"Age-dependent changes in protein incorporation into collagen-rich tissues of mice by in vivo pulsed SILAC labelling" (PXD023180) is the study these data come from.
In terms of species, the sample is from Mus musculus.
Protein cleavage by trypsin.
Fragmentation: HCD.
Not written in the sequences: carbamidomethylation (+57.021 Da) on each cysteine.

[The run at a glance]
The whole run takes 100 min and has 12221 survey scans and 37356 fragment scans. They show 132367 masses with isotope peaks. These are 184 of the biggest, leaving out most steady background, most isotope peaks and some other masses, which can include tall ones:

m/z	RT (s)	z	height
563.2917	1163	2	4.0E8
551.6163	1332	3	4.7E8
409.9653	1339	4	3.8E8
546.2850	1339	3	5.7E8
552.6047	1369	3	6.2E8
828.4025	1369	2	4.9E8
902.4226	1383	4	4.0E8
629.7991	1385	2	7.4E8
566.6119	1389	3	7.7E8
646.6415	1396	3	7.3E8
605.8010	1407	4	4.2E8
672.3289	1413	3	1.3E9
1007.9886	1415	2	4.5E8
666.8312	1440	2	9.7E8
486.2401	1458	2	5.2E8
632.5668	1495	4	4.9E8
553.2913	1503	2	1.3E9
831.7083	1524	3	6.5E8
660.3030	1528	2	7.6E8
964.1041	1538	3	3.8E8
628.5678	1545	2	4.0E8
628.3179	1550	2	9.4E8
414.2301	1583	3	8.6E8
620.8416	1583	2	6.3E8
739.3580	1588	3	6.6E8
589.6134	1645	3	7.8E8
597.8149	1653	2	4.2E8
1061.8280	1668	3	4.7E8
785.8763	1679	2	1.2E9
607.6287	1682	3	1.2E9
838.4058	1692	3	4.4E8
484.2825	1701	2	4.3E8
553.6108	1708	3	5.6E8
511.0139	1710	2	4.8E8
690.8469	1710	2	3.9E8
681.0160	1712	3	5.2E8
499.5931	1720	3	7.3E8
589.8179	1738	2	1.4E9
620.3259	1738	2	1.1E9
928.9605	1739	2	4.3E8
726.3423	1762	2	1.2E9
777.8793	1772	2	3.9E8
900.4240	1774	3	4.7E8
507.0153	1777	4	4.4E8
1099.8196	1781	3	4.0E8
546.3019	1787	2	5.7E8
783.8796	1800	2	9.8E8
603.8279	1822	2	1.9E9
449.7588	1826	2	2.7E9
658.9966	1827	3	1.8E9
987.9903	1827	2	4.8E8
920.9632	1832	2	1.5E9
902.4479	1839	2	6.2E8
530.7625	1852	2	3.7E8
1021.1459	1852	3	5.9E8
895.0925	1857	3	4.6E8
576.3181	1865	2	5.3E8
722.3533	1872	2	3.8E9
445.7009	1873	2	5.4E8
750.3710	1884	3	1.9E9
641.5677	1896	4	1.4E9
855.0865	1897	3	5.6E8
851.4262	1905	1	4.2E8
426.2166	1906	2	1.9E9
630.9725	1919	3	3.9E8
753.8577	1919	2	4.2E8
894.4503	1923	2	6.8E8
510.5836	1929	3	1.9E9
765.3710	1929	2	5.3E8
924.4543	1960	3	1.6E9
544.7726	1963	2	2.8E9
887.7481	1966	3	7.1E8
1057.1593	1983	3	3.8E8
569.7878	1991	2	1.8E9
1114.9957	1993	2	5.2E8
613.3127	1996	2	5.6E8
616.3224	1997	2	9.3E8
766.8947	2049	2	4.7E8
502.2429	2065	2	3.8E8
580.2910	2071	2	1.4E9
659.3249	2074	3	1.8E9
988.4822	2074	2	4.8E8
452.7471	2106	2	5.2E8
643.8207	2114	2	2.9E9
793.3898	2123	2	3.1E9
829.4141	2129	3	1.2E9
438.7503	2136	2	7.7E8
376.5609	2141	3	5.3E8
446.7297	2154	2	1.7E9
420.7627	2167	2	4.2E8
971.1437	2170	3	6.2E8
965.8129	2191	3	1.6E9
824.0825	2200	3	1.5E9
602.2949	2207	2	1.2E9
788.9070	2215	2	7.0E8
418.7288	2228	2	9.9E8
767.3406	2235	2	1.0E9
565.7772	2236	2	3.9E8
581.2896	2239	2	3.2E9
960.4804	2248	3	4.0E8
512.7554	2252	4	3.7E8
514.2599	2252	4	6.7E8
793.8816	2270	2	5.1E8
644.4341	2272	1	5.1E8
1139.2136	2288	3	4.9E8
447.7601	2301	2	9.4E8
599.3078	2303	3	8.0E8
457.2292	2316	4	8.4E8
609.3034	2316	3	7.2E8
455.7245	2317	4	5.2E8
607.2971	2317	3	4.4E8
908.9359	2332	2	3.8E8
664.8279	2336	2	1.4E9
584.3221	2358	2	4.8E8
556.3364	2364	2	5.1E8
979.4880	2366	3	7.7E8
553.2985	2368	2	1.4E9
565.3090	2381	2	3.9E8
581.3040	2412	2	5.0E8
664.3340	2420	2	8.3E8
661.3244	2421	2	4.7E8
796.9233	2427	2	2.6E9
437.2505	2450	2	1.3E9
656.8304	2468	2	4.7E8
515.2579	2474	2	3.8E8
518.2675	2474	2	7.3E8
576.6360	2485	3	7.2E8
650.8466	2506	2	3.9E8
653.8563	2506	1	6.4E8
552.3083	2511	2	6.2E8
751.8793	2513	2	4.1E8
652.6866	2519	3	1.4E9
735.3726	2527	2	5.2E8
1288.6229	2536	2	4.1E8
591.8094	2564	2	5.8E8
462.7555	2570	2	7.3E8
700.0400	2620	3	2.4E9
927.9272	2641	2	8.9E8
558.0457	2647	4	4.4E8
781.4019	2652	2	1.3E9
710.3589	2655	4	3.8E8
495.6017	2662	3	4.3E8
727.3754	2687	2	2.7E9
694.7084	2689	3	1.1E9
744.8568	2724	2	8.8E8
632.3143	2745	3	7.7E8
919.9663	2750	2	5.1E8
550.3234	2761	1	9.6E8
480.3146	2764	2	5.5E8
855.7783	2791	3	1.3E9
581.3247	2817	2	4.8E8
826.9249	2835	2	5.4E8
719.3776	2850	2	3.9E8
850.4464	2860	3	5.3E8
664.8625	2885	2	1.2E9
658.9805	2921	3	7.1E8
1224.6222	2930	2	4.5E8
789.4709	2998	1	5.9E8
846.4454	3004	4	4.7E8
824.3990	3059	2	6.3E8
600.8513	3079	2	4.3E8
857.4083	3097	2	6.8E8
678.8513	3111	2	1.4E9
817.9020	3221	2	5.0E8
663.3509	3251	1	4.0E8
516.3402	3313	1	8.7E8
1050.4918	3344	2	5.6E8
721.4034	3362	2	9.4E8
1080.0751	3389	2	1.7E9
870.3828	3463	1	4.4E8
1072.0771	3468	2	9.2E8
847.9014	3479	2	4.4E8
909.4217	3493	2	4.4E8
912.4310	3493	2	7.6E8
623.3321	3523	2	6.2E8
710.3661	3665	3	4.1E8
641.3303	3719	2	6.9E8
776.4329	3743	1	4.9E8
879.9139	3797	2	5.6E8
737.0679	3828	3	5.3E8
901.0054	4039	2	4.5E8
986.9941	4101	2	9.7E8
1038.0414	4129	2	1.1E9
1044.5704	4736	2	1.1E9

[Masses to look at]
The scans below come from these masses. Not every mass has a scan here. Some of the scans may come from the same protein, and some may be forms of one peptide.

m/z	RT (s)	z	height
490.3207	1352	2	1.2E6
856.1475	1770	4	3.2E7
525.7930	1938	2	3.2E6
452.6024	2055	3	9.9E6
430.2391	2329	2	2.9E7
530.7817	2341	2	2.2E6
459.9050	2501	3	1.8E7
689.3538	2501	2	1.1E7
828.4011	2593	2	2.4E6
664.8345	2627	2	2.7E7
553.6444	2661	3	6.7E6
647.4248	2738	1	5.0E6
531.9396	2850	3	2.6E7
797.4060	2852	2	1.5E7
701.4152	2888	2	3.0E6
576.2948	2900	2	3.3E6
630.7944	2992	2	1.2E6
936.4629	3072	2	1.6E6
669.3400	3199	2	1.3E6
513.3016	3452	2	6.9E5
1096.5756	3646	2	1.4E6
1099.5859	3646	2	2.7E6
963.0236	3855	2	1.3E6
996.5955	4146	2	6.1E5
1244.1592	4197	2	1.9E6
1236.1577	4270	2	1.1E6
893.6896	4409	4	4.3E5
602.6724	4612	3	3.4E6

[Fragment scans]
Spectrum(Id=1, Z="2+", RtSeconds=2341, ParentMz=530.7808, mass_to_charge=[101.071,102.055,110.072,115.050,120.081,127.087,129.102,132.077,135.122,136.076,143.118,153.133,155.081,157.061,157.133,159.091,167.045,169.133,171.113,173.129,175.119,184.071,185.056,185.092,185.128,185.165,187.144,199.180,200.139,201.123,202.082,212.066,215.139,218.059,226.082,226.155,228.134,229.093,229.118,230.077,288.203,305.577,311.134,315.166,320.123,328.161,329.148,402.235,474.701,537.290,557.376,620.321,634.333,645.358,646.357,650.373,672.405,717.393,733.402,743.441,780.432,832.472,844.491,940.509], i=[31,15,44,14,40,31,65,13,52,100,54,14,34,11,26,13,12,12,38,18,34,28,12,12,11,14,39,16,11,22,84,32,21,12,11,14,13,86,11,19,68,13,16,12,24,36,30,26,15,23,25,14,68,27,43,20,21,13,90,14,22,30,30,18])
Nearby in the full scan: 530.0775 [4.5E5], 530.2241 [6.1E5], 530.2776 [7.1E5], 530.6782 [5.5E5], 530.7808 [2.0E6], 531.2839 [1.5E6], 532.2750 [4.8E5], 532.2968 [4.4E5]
Sequence: NNVVNTMRL (98%)
Fragment assignments:
212.07: b2-17
229.09: b2
288.20: y2
311.13: b3-17
315.17: internal-VNT
328.16: b3
634.33: y5
733.40: y6
832.47: y7

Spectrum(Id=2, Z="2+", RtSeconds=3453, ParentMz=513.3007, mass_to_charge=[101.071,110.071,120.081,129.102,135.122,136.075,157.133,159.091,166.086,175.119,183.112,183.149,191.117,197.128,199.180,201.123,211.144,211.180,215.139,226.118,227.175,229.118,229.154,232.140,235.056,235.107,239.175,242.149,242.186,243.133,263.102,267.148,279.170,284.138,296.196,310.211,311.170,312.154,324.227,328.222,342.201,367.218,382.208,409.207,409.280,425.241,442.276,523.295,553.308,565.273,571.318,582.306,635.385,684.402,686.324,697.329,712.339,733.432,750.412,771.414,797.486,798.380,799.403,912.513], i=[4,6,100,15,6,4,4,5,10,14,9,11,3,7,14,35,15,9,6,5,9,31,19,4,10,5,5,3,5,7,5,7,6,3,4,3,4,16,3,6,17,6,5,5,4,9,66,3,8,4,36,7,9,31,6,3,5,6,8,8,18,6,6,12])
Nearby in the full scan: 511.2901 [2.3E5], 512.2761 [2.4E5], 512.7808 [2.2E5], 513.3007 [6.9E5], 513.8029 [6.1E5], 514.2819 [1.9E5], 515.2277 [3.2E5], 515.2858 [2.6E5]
Sequence: LDLLEPLGR (99%)
Fragment assignments:
175.12: y1
201.12: a2
229.12: b2
232.14: y2
342.20: b3
442.28: y4
553.31: y5-18
571.32: y5
684.40: y6
797.49: y7
912.51: y8

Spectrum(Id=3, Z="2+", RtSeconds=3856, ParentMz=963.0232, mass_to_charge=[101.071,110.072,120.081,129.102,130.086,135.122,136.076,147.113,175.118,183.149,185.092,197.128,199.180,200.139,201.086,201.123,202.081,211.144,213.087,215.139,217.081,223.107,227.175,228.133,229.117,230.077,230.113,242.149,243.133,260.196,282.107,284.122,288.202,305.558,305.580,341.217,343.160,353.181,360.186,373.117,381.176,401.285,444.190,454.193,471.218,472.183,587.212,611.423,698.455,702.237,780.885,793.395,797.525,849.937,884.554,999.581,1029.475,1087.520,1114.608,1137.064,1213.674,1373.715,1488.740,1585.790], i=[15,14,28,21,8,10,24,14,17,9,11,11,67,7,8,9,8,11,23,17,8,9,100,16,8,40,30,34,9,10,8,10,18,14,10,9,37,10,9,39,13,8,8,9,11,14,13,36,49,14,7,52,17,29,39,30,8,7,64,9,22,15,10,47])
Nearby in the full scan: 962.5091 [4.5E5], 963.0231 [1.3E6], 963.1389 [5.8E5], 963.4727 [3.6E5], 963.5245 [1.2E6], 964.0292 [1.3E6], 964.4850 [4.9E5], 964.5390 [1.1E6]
Sequence: LILPDCVDDSVSPIILR (99%)
Fragment assignments:
175.12: y1
183.15: internal-LP-28
185.09: internal-SP
199.18: a2
211.14: internal-LP
213.09: internal-PD
227.18: b2
288.20: y2
373.12: internal-PDC
401.29: y3
472.18: internal-PDCV
587.21: internal-PDCVD
611.42: y5
698.46: y6
702.24: internal-PDCVDD
793.40: y14^2+
797.53: y7
849.94: y15^2+
884.55: y8
999.58: y9
1114.61: y10
1213.67: y11
1373.72: y12
1488.74: y13
1585.79: y14

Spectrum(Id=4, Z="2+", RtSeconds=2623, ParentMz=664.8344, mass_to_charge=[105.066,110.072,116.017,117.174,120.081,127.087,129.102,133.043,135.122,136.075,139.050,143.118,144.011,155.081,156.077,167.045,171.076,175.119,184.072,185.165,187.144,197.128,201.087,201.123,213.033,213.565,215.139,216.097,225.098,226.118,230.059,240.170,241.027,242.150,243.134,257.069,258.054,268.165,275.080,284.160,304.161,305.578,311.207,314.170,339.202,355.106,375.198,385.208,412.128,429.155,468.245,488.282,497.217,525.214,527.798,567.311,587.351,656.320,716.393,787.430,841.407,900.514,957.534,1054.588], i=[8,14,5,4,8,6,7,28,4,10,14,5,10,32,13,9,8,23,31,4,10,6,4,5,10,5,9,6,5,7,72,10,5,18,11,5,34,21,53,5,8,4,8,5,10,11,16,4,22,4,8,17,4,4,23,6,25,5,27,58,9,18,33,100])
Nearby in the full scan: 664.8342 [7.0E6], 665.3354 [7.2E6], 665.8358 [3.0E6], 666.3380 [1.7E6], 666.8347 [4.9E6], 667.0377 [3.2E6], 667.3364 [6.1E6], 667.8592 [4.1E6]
Sequence: CNPGLAEVIAER (99%)
Fragment assignments:
127.09: internal-PG-28
133.04: a1
155.08: internal-PG
175.12: y1
201.09: internal-AE
242.15: internal-GLA
257.07: b2-18
258.05: b2-17
268.17: internal-PGL
275.08: b2
304.16: y2
314.17: internal-LAE
339.20: internal-PGLA
355.11: b3-17
375.20: y3
412.13: b4-17
429.16: b4
468.25: internal-PGLAE
488.28: y4
525.21: b5-17
527.80: y10^2+
567.31: internal-PGLAEV
587.35: y5
656.32: prec-17^2+
716.39: y6
787.43: y7
900.51: y8
957.53: y9
1054.59: y10

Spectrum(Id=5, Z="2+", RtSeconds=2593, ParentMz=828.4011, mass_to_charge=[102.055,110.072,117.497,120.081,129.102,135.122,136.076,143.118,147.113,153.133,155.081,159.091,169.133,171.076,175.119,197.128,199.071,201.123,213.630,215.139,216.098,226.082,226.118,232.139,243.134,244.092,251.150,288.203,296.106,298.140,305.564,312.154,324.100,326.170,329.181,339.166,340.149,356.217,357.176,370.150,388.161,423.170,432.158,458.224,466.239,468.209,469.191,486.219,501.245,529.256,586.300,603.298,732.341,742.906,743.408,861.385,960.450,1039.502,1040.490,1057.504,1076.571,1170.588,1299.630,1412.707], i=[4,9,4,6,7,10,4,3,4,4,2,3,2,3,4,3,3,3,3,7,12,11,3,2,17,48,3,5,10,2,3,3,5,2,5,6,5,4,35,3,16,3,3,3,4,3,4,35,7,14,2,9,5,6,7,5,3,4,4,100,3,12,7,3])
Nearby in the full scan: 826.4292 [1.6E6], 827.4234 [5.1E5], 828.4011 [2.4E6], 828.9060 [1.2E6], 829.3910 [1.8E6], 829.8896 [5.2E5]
Sequence: NELEIPVEEHSFGR (99%)
Fragment assignments:
102.06: immonium E
110.07: immonium H
120.08: immonium F
169.13: internal-PV-28
175.12: y1
197.13: internal-PV
215.14: internal-EL-28
216.10: a2
226.08: b2-18
232.14: y2
243.13: internal-EL
244.09: b2
326.17: internal-PVE
329.18: a3
339.17: b3-18
340.15: b3-17
356.22: internal-LEI
357.18: b3
458.22: a4
466.24: y4
468.21: b4-18
469.19: b4-17
486.22: b4
529.26: y9^2+
603.30: y5
732.34: y6
861.39: y7
960.45: y8
1039.50: y9-18
1057.50: y9
1170.59: y10
1299.63: y11
1412.71: y12

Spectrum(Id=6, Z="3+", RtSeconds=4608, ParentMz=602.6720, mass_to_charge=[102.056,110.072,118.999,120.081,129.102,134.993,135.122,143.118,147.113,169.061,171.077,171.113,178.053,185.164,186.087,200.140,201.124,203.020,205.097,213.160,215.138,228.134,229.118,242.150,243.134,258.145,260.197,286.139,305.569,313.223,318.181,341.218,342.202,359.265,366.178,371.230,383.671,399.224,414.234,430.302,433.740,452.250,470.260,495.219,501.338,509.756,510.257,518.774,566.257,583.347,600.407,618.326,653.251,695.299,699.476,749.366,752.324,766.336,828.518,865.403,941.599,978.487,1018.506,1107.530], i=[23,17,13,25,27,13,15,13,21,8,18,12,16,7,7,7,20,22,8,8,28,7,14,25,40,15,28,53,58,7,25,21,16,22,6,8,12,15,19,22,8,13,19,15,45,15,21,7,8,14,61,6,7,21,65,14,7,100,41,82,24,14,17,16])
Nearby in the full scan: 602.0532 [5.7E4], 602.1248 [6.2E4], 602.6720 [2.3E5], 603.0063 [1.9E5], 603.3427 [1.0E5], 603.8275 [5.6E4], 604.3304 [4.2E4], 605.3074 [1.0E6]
Sequence: LDHEAEAVLEVVAAVLK (99%)
Fragment assignments:
102.06: immonium E
110.07: immonium H
129.10: y1-18
143.12: internal-AV-28
147.11: y1
171.11: internal-AV
185.16: internal-VL-28
201.12: a2
213.16: internal-VL
215.14: internal-LE-28
229.12: b2
242.15: internal-VAA
243.13: internal-LE
260.20: y2
341.22: internal-VVAA
342.20: internal-VLE
359.27: y3
366.18: b3
383.67: b7^2+
399.22: internal-EVVA
430.30: y4
495.22: b4
501.34: y5
566.26: b5
600.41: y6
695.30: b6
699.48: y7
766.34: b7
828.52: y8
865.40: b8
941.60: y9
978.49: b9
1107.53: b10

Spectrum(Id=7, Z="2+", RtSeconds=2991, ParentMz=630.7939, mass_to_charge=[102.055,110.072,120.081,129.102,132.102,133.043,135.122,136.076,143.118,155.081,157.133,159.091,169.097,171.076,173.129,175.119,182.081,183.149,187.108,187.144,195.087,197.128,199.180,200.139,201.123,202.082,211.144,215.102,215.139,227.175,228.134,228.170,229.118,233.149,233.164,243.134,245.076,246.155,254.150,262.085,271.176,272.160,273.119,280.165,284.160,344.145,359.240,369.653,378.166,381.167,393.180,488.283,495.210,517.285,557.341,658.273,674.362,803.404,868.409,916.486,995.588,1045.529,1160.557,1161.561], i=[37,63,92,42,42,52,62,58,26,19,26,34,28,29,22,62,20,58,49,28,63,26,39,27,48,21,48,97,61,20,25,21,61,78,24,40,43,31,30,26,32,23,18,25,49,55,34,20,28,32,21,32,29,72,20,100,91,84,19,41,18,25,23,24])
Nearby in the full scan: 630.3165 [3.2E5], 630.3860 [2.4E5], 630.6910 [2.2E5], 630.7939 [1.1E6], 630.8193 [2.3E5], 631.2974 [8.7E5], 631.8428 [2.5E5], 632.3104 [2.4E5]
Sequence: GHWNYPLCTL (99%)
Fragment assignments:
110.07: immonium H
132.10: y1
133.04: immonium C(cam)
136.08: immonium Y
159.09: immonium W
195.09: b2
215.14: y2-18
233.15: y2
369.65: b6-17^2+
378.17: b6^2+
381.17: b3
393.18: y3
495.21: b4
658.27: b5
868.41: b7

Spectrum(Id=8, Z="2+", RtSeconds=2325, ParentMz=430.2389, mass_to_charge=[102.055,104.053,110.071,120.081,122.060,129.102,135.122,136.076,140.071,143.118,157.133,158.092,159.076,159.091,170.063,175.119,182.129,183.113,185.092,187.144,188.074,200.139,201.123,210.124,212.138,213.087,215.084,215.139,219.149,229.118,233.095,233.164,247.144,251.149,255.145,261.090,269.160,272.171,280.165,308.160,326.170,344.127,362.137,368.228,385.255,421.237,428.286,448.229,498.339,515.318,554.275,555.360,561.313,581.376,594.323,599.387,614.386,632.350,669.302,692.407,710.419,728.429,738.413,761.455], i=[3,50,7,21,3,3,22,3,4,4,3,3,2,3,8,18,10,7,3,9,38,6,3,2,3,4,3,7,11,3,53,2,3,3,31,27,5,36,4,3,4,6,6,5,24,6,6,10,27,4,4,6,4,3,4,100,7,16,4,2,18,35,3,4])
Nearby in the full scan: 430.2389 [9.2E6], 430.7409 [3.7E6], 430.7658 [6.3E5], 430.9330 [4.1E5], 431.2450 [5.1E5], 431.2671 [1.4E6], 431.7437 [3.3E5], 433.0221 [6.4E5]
Sequence: METLLPR (99%)
Fragment assignments:
102.06: immonium E
104.05: immonium M
158.09: y1-17
175.12: y1
187.14: internal-TL-28
215.14: internal-TL
233.10: a2
255.15: y2-17
261.09: b2
272.17: y2
344.13: b3-18
362.14: b3
368.23: y3-17
385.26: y3
421.24: prec-18^2+
498.34: y4
581.38: y5-18
599.39: y5
710.42: y6-18
728.43: y6

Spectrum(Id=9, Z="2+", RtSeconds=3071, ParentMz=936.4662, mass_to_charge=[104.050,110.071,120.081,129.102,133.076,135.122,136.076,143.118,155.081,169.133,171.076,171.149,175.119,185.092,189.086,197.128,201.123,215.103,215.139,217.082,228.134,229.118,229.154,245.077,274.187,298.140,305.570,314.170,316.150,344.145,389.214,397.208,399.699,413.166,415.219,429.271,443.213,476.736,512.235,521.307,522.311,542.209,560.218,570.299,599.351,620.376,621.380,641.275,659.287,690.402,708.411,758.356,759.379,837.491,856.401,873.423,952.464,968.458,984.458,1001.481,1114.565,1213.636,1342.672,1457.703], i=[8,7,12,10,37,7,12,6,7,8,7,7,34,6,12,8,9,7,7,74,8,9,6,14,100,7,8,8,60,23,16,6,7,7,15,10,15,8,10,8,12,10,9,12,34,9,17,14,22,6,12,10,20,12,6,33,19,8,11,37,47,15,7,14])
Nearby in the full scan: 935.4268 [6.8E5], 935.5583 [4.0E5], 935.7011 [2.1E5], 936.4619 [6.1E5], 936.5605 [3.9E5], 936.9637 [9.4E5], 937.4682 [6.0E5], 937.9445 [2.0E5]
Sequence: SEVVDEVIQNCPIDVR (99%)
Fragment assignments:
175.12: y1
189.09: a2
201.12: internal-EV-28
215.10: internal-VD
217.08: b2
229.12: internal-EV
245.08: internal-DE
274.19: y2
298.14: b3-18
314.17: internal-VVD
316.15: b3
344.15: internal-VDE
389.21: y3
397.21: b4-18
415.22: b4
443.21: internal-EVVD
512.24: b5-18
599.35: y5
641.28: b6-18
659.29: b6
758.36: b7
759.38: y6
856.40: y7-17
873.42: y7
984.46: y8-17
1001.48: y8
1114.57: y9
1213.64: y10
1342.67: y11
1457.70: y12

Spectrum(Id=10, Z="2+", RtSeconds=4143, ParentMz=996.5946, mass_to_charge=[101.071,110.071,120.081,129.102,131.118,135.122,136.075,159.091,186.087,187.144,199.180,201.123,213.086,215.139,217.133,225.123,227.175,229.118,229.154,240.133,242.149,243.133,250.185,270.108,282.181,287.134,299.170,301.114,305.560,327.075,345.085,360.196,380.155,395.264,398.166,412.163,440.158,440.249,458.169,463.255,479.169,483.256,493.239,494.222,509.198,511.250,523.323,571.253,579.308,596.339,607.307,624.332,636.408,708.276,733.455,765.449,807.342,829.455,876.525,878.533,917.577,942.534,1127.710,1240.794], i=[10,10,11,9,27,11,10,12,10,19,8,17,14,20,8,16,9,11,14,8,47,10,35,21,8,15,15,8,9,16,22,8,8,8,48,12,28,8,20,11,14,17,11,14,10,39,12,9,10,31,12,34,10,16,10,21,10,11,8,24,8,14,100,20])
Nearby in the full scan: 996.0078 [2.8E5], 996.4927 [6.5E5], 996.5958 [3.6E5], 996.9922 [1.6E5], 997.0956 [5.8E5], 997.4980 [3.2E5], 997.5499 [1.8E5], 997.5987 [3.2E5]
Sequence: LQPDGQLLPIAIQLELPK[Label:13C(6)] (75%); or LQPDGLQLPIAIQLELPK[Label:13C(6)] (15%)
The peaks leave doubt about the order of one residue pair.
Fragment assignments (first sequence):
101.07: immonium Q
135.12: y1-18
225.12: b2-17
242.15: b2
250.19: y2
270.11: internal-PDG
282.18: internal-PIA
299.17: internal-GQL
301.11: internal-DGQ
395.26: internal-LPIA
398.17: internal-QPDG
483.26: a5
493.24: b5-18
494.22: b5-17
511.25: b5
523.32: internal-PIAIQ
624.33: internal-PDGQLL
636.41: internal-PIAIQL
733.46: y6
917.58: y8
1127.71: y10
1240.79: y11

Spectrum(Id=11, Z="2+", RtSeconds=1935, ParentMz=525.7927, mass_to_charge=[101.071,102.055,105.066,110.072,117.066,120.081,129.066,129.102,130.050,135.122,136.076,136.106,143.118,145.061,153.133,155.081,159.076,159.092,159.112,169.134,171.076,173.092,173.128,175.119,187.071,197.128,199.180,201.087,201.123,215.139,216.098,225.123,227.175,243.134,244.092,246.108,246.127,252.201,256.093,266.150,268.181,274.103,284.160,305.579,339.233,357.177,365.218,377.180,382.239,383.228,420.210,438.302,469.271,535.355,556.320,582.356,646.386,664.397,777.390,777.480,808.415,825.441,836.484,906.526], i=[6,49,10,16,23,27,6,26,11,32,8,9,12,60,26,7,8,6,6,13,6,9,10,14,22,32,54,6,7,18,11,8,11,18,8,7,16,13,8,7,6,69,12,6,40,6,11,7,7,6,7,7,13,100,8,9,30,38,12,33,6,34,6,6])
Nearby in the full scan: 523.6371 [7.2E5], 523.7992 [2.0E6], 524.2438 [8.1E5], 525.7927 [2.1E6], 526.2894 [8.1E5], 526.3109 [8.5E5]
Sequence: SGEIEPVSVK[Label:13C(6)] (99%)
Fragment assignments:
102.06: immonium E
117.07: a2
135.12: y1-18
136.11: y1-17
145.06: b2
153.13: y1
159.08: internal-GE-28
169.13: internal-PV-28
187.07: internal-GE
197.13: internal-PV
215.14: internal-EI-28
225.12: internal-EI-18
243.13: internal-EI
246.11: a3
252.20: y2
256.09: b3-18
266.15: internal-PVS-18
268.18: y5^2+
274.10: b3
284.16: internal-PVS
339.23: y3
383.23: internal-PVSV
438.30: y4
535.36: y5
646.39: y6-18
664.40: y6
777.48: y7
906.53: y8

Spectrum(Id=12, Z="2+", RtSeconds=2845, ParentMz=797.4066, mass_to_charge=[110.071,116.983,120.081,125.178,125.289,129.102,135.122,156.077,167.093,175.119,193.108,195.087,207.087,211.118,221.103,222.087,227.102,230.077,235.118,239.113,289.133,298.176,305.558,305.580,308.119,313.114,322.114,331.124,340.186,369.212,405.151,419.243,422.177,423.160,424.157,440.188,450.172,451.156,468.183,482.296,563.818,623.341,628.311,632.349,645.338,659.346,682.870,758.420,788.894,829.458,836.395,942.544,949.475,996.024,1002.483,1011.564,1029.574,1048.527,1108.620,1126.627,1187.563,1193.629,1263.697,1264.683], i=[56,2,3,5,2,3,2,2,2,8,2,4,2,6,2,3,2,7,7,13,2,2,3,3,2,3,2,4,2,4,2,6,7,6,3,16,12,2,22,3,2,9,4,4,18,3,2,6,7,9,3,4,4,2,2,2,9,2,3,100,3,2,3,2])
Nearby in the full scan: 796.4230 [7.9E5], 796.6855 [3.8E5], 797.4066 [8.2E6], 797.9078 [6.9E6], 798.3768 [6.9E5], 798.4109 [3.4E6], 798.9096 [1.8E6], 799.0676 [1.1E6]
Sequence: NDTHPSLAIPELMR (99%)
Fragment assignments:
110.07: immonium H
175.12: y1
211.12: internal-TH-28
221.10: internal-TH-18
227.10: internal-PE
230.08: b2
235.12: internal-HP
239.11: internal-TH
289.13: y2-17
298.18: internal-PSL
313.11: b3-18
331.12: b3
340.19: internal-IPE
369.21: internal-PSLA
419.24: y3
440.19: a4
450.17: b4-18
451.16: b4-17
468.18: b4
482.30: internal-PSLAI
563.82: y10^2+
623.34: y11-18^2+
628.31: y5-17
632.35: y11^2+
645.34: y5
682.87: y12^2+
758.42: y6
788.89: prec-17^2+
829.46: y7
836.40: b8
942.54: y8
949.48: b9
1011.56: y9-18
1029.57: y9
1108.62: y10-18
1126.63: y10
1263.70: y11

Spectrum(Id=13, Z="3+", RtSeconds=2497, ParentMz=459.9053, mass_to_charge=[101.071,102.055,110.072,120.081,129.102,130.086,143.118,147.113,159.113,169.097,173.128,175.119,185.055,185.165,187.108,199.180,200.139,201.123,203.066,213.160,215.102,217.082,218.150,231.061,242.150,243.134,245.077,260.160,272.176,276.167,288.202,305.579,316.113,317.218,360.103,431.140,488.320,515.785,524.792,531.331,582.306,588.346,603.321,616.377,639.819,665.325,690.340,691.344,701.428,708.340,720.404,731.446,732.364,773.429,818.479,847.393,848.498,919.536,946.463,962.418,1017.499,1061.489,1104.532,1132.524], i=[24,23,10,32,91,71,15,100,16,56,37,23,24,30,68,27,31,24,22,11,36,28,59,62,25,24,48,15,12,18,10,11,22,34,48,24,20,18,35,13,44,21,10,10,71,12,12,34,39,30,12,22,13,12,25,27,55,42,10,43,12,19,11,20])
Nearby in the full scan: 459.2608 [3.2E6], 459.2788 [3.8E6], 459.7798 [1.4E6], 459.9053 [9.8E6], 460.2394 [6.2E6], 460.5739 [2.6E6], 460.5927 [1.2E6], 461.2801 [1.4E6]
Sequence: VDDEAFIRDVAK (99%)
Fragment assignments:
102.06: immonium E
120.08: immonium F
129.10: y1-18
130.09: y1-17
147.11: y1
159.11: y3^2+
187.11: a2
200.14: y2-18
201.12: y2-17
203.07: internal-DD-28
215.10: b2
217.08: internal-DE-28
218.15: y2
231.06: internal-DD
245.08: internal-DE
316.11: internal-DEA
317.22: y3
360.10: internal-DDE
431.14: internal-DDEA
515.79: y9-18^2+
524.79: y9^2+
582.31: y10^2+
588.35: y5
639.82: y11^2+
701.43: y6
848.50: y7
919.54: y8
946.46: b8
1061.49: b9

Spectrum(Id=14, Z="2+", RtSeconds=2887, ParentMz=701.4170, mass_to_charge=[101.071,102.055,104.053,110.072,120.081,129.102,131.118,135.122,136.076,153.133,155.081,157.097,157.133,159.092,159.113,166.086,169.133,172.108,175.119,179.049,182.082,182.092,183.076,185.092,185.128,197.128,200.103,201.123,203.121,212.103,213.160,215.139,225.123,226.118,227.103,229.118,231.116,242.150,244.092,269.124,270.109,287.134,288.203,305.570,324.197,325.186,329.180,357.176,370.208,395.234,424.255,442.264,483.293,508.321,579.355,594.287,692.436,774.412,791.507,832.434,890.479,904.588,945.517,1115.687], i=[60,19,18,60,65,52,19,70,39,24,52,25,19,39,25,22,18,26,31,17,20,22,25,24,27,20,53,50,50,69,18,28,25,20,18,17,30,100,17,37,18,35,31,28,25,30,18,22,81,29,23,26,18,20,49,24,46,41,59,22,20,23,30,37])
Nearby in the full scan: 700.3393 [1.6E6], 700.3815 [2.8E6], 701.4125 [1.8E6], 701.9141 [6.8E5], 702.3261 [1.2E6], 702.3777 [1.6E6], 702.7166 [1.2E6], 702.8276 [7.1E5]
Sequence: QASPNIVIALAGNK[Label:13C(6)] (90%)
Fragment assignments:
101.07: a1
135.12: y1-18
153.13: y1
172.11: a2
182.09: b2-18
183.08: b2-17
200.10: b2
242.15: internal-LAG
269.12: b3-18
270.11: b3-17
287.13: b3
324.20: y3
325.19: internal-PNI
395.23: y4
424.26: internal-PNIV
508.32: y5
579.36: y6
594.29: b6-17
692.44: y7
791.51: y8
904.59: y9
1115.69: y11

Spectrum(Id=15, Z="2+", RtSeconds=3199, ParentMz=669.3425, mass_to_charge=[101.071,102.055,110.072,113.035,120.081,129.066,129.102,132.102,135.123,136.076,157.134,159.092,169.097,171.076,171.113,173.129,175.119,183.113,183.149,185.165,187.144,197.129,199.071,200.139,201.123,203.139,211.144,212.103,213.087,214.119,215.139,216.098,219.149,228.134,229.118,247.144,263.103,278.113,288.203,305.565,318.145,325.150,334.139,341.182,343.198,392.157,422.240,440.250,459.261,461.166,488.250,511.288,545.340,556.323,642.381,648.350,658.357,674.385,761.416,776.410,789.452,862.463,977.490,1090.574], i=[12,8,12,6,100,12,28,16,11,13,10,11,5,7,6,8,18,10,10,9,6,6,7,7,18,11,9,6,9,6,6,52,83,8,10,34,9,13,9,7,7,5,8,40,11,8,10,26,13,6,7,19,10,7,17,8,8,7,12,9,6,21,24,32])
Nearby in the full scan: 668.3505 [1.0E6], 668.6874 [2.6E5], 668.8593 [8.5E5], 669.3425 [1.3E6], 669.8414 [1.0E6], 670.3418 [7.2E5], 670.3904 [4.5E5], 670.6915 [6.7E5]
Sequence: TNFDAFPDKVAI (99%)
Fragment assignments:
120.08: immonium F
132.10: y1
199.07: b2-17
203.14: y2
216.10: b2
334.14: internal-FDA
341.18: internal-PDK
343.20: internal-DKV
440.25: internal-PDKV
461.17: b4-17
488.25: internal-FPDK
511.29: internal-PDKVA
642.38: y6
789.45: y7

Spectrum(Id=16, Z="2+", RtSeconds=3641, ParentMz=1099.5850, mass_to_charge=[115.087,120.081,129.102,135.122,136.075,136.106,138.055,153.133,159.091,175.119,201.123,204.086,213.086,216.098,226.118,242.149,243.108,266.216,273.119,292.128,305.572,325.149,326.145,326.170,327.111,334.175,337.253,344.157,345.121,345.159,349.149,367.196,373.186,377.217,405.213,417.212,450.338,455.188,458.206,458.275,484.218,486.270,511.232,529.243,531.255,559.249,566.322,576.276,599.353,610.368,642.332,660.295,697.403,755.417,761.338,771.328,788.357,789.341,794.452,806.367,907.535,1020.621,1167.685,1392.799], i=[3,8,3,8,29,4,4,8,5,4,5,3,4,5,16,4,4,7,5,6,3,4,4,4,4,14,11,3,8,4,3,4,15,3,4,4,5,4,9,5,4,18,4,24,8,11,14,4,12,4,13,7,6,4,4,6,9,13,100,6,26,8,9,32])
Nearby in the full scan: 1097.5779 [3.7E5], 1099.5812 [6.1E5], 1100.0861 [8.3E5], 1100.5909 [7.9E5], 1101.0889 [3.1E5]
Sequence: LGYAGNTEPQFIIPSCIAIK[Label:13C(6)] (99%)
Fragment assignments:
120.08: immonium F
135.12: y1-18
136.08: immonium Y
136.11: y1-17
153.13: y1
216.10: internal-NT
226.12: internal-PQ
243.11: internal-AGN
266.22: y2
273.12: internal-GNT
292.13: internal-GYA
327.11: internal-PSC-18
334.18: b3
337.25: y3
344.16: internal-AGNT
345.12: internal-PSC
345.16: internal-CIA
349.15: internal-GYAG
373.19: internal-PQF
377.22: a4
405.21: b4
450.34: y4
458.21: internal-IPSC
486.27: internal-PQFI
529.24: internal-PSCIA
559.25: b6-17
576.28: b6
599.35: internal-PQFII
610.37: y5
660.30: b7-17
697.40: y6
788.36: b8-18
789.34: b8-17
794.45: y7
806.37: b8
907.54: y8
1020.62: y9
1167.69: y10
1392.80: y12

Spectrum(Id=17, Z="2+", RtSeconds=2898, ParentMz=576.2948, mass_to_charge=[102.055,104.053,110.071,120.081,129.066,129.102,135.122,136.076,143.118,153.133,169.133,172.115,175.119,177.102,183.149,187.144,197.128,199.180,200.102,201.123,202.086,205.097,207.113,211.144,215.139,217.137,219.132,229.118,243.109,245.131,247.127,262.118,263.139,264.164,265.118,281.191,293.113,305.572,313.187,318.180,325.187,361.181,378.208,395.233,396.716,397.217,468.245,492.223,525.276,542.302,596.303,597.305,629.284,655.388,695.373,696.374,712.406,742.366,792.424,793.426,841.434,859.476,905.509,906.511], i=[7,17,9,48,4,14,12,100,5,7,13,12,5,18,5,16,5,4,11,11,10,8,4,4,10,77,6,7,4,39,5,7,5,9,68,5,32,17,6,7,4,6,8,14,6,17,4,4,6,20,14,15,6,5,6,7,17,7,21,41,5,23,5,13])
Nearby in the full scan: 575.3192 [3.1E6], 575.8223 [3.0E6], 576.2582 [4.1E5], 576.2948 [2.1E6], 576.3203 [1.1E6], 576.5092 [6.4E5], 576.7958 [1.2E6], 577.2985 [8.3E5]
Sequence: YEFGIFNQK[Label:13C(6)] (99%)
Fragment assignments:
102.06: immonium E
120.08: immonium F
135.12: y1-18
136.08: immonium Y
153.13: y1
177.10: internal-FG-28
205.10: internal-FG
243.11: internal-NQ
262.12: internal-FN
263.14: y4-17^2+
264.16: y2-17
265.12: a2
281.19: y2
293.11: b2
318.18: internal-FGI
378.21: y3-17
395.23: y3
525.28: y4-17
542.30: y4
655.39: y5
712.41: y6
859.48: y7

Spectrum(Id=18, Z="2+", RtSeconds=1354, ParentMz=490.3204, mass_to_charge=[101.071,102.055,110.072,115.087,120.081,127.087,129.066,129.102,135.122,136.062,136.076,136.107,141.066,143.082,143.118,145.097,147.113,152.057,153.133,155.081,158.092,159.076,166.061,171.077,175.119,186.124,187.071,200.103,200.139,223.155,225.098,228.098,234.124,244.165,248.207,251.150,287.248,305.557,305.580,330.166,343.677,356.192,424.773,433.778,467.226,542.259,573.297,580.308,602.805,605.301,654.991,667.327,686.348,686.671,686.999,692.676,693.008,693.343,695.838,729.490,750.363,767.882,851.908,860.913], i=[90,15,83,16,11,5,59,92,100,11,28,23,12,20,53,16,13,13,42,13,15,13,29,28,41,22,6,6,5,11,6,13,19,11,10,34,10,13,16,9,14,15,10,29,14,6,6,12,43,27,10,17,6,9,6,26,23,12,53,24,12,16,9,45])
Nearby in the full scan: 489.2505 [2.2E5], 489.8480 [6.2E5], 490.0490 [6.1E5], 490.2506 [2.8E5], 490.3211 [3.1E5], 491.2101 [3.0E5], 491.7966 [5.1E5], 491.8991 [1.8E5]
Sequence: IHSEILK[Label:13C(6)]K[Label:13C(6)] (99%)
Fragment assignments:
102.06: immonium E
110.07: immonium H
135.12: y1-18
136.11: y1-17
153.13: y1
223.16: a2
251.15: b2
287.25: y2
424.77: y7-18^2+
433.78: y7^2+
467.23: b4
580.31: b5
729.49: y6

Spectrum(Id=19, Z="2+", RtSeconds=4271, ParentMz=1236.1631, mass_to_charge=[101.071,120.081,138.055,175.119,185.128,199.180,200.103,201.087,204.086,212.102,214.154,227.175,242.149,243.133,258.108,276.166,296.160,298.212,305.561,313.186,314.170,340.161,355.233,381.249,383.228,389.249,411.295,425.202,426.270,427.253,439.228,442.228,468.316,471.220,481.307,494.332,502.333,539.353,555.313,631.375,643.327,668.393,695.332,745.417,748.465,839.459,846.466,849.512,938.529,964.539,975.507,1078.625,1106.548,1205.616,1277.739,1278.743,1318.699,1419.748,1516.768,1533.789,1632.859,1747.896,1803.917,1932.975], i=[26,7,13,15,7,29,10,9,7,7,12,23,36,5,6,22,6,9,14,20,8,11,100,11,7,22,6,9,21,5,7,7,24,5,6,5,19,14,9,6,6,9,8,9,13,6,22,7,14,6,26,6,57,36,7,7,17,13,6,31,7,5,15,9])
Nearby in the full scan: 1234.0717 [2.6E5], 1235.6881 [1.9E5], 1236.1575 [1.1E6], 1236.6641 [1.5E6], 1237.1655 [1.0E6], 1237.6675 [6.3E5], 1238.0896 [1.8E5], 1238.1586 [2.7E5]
Sequence: LIQLAEGNVNTLVMETNELLTR (99%)
Fragment assignments:
101.07: immonium Q
175.12: y1
185.13: internal-LA
199.18: a2
201.09: internal-AE
214.15: internal-IQ-28
227.18: b2
242.15: internal-IQ
243.13: internal-EL
258.11: internal-AEG
276.17: y2
296.16: internal-LAE-18
313.19: internal-QLA
314.17: internal-LAE
355.23: b3
389.25: y3
426.27: internal-IQLA
442.23: internal-QLAE
468.32: b4
502.33: y4
539.35: b5
631.38: y5
668.39: b6
745.42: y6
839.46: b8
846.47: y7
938.53: b9
975.51: y8
1106.55: y9
1205.62: y10
1318.70: y11
1419.75: y12
1516.77: y13-17
1533.79: y13
1632.86: y14
1803.92: y16
1932.98: y17

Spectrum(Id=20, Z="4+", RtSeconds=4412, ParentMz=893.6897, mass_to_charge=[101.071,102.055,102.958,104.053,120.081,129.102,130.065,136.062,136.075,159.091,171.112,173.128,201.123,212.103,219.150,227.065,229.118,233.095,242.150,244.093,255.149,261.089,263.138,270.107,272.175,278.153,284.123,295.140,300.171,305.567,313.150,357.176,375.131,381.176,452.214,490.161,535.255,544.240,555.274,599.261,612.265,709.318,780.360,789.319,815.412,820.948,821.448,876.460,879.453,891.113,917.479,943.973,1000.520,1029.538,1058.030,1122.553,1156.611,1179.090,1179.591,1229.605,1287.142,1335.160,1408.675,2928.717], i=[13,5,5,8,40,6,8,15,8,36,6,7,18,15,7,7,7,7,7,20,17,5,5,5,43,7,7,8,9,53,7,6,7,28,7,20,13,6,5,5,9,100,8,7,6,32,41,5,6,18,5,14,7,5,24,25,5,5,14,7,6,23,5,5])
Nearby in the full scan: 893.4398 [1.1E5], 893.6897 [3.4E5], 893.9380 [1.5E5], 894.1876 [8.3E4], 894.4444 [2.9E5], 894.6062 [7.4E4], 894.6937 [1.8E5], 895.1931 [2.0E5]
Sequence: WLDQMDIPNTLEDLEVVQHRFDILDQEMK selected as M+1 (90%)
Fragment assignments:
101.07: immonium Q
102.06: immonium E
104.05: immonium M
120.08: immonium F
129.10: y1-18
159.09: immonium W
272.18: a2
278.15: y2
295.14: internal-PNT-18
300.17: b2
313.15: internal-PNT
357.18: internal-LDQ
375.13: internal-DQM
490.16: internal-DQMD
535.26: y4
555.27: internal-PNTLE
789.32: b6
876.46: y7
879.45: y14^2+
943.97: y15^2+
1000.52: y16^2+
1058.03: y17^2+
1122.55: y18^2+
1179.09: y19^2+
1179.59: y19^2+ M+1
1229.61: y20^2+
1335.16: y22^2+

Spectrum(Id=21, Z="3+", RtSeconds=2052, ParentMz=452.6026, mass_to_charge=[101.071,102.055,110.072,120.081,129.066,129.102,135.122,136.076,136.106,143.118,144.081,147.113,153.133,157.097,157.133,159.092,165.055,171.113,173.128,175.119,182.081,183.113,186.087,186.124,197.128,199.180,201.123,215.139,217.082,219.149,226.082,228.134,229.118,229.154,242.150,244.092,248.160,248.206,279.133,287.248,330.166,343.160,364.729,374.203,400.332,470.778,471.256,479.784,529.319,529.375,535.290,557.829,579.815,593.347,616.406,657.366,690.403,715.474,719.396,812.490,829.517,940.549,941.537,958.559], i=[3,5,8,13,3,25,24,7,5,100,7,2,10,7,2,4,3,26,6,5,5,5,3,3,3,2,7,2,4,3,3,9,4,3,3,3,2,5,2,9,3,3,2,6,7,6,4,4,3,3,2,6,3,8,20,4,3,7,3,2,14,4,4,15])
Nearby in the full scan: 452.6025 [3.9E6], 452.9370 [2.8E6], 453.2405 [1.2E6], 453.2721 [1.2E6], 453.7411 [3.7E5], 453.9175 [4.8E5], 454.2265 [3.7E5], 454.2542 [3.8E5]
Sequence: GLAGVENVSELK[Label:13C(6)]K[Label:13C(6)] (99%)
Fragment assignments:
101.07: internal-AG-28
102.06: immonium E
129.07: internal-AG
129.10: internal-GV-28
135.12: y1-18
136.11: y1-17
143.12: a2
153.13: y1
157.10: internal-GV
171.11: b2
201.12: internal-VE-28
217.08: internal-SE
226.08: internal-EN-18
228.13: internal-AGV
229.12: internal-VE
242.15: b3
244.09: internal-EN
248.21: internal-LK[Label:13C(6)]
287.25: y2
330.17: internal-SEL
343.16: internal-VEN
400.33: y3
470.78: y8-18^2+
479.78: y8^2+
529.32: y9^2+
529.38: y4
557.83: y10^2+
593.35: y11^2+
616.41: y5
715.47: y6
812.49: y7-17
829.52: y7
940.55: y8-18
941.54: y8-17
958.56: y8

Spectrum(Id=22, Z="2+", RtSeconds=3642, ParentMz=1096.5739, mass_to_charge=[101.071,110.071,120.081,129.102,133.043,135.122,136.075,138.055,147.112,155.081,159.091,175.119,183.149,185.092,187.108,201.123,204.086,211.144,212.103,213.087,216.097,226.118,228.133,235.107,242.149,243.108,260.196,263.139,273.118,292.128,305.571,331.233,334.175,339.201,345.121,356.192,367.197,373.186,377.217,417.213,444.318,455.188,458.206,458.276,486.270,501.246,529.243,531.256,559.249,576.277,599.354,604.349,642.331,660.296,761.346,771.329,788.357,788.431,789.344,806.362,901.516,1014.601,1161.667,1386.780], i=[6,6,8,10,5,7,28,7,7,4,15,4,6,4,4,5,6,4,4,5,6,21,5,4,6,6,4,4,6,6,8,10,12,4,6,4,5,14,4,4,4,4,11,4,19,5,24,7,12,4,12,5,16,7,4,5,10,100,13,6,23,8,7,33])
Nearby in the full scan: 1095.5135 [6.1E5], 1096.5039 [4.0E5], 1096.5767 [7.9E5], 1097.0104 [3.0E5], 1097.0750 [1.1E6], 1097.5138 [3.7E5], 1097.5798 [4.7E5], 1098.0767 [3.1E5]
Relative to scan 16, the neutral mass is about 6.02 Da lighter. Shared peaks include that scan's b3, b6 and b8. Shifted by that mass: that scan's y1 to 147.11, y2 to 260.20, y3 to 331.23, y4 to 444.32, y5 to 604.35.
Sequence: LGYAGNTEPQFIIPSCIAIK (99%)
Fragment assignments:
101.07: immonium Q
120.08: immonium F
129.10: y1-18
133.04: immonium C(cam)
136.08: immonium Y
147.11: y1
183.15: internal-IP-28
185.09: internal-PS
211.14: internal-IP
216.10: internal-NT
226.12: internal-PQ
235.11: internal-YA
243.11: internal-AGN
260.20: y2
273.12: internal-GNT
292.13: internal-GYA
331.23: y3
334.18: b3
345.12: internal-PSC
373.19: internal-PQF
444.32: y4
458.21: internal-IPSC
486.27: internal-PQFI
529.24: internal-PSCIA
559.25: b6-17
576.28: b6
599.35: internal-PQFII
604.35: y5
642.33: internal-PSCIAI
660.30: b7-17
788.36: b8-18
788.43: y7
789.34: b8-17
806.36: b8
901.52: y8
1014.60: y9
1161.67: y10
1386.78: y12

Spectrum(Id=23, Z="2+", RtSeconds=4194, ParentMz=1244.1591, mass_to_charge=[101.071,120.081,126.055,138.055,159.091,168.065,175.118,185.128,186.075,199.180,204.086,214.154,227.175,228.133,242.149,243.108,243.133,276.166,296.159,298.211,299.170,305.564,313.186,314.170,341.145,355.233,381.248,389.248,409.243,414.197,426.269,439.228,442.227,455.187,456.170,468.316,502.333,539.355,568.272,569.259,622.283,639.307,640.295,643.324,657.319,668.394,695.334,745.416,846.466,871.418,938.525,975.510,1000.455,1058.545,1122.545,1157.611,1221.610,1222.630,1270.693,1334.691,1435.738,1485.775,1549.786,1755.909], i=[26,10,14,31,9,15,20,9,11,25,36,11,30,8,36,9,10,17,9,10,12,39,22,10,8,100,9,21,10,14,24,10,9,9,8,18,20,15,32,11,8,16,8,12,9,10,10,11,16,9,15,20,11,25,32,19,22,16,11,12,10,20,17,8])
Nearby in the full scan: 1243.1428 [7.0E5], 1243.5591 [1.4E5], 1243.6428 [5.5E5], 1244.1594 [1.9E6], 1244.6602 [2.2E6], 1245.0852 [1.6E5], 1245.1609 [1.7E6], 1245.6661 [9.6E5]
Relative to scan 19, this peptide measures about 15.99 Da heavier. Recurring here: that scan's b9, y1, y2, y3, y4, y6, y7 and y8. Shifted by that mass: scan 19's y9 to 1122.55, y10 to 1221.61, y11 to 1334.69, y12 to 1435.74, y13 to 1549.79.
Sequence: LIQLAEGNVNTLVM[Oxidation]ETNELLTR (99%)
Fragment assignments:
101.07: immonium Q
175.12: y1
185.13: internal-LA
199.18: a2
214.15: internal-IQ-28
227.18: b2
242.15: internal-IQ
243.13: internal-EL
276.17: y2
296.16: internal-LAE-18
313.19: internal-QLA
314.17: internal-LAE
355.23: b3
389.25: y3
426.27: internal-IQLA
442.23: internal-QLAE
468.32: b4
502.33: y4
539.36: b5
668.39: b6
745.42: y6
846.47: y7
938.53: b9
975.51: y8
1058.55: y9-64
1122.55: y9
1157.61: y10-64
1221.61: y10
1270.69: y11-64
1334.69: y11
1435.74: y12
1549.79: y13
1755.91: y16-64

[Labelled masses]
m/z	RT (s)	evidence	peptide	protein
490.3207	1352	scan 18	IHSEILK[Label:13C(6)]K[Label:13C(6)]	Pygm
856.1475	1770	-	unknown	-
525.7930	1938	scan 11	SGEIEPVSVK[Label:13C(6)]	Hspe1
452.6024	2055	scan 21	GLAGVENVSELK[Label:13C(6)]K[Label:13C(6)]	Pygm
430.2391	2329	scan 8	METLLPR	Pygm
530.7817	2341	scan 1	NNVVNTMRL	Pygm
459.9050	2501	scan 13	VDDEAFIRDVAK	Pygm (or a close relative)
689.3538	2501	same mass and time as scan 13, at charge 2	VDDEAFIRDVAK	Pygm (or a close relative)
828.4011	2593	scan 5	NELEIPVEEHSFGR	Myo1b
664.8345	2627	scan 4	CNPGLAEVIAER	Pygm
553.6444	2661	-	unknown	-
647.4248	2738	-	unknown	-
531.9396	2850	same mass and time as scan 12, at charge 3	NDTHPSLAIPELMR	Pygm
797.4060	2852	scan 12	NDTHPSLAIPELMR	Pygm
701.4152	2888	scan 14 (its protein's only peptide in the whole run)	QASPNIVIALAGNK[Label:13C(6)]	Rab5c (rests on one peptide)
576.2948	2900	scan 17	YEFGIFNQK[Label:13C(6)]	Pygm (or a close relative)
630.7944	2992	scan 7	GHWNYPLCTL	Lama2
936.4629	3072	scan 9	SEVVDEVIQNCPIDVR	Actr3
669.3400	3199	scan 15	TNFDAFPDKVAI	Pygm
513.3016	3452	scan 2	LDLLEPLGR	Sptb
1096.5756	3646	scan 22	LGYAGNTEPQFIIPSCIAIK	Actr3
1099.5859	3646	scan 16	LGYAGNTEPQFIIPSCIAIK[Label:13C(6)]	Actr3
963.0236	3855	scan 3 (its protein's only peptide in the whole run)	LILPDCVDDSVSPIILR	Itgam (rests on one peptide)
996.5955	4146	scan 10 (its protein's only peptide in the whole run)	LQPDGQLLPIAIQLELPK[Label:13C(6)] (uncertain)	Alox15, if the peptide is right (rests on one peptide)
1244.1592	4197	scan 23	LIQLAEGNVNTLVM[Oxidation]ETNELLTR	Lama2
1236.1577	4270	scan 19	LIQLAEGNVNTLVMETNELLTR	Lama2
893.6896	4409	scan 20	WLDQMDIPNTLEDLEVVQHRFDILDQEMK selected as M+1	Sptb
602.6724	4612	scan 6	LDHEAEAVLEVVAAVLK	Myo1b

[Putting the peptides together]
- Scans 1, 4, 8, 12, 13, 15, 17, 18 and 21: 9 peptides of Glycogen phosphorylase, muscle form (Pygm, Q9WUB3). These scans cover residues 18-30, 162-170, 236-244, 325-336, 339-352, 393-399, 459-466, 496-507 and 526-537 of its 842 residues. 2 of the peptides could also come from a close relative.
- Scans 2 and 20: 2 peptides of Spectrin beta chain, erythrocytic (Sptb, P15508). These scans cover residues 862-890 and 1453-1461 of its 2128 residues.
- Scans 5 and 6: 2 peptides of Unconventional myosin-Ib (Myo1b, P46735). These scans cover residues 264-280 and 669-682 of its 1107 residues.
- Scans 7, 19 and 23: 2 peptides of Laminin subunit alpha-2 (Lama2, Q60675). These scans cover residues 1092-1101 and 1628-1649 of its 3118 residues.
- Scans 9, 16 and 22: 2 peptides of Actin-related protein 3 (Actr3, Q99JY9). These scans cover residues 19-38 and 297-312 of its 418 residues.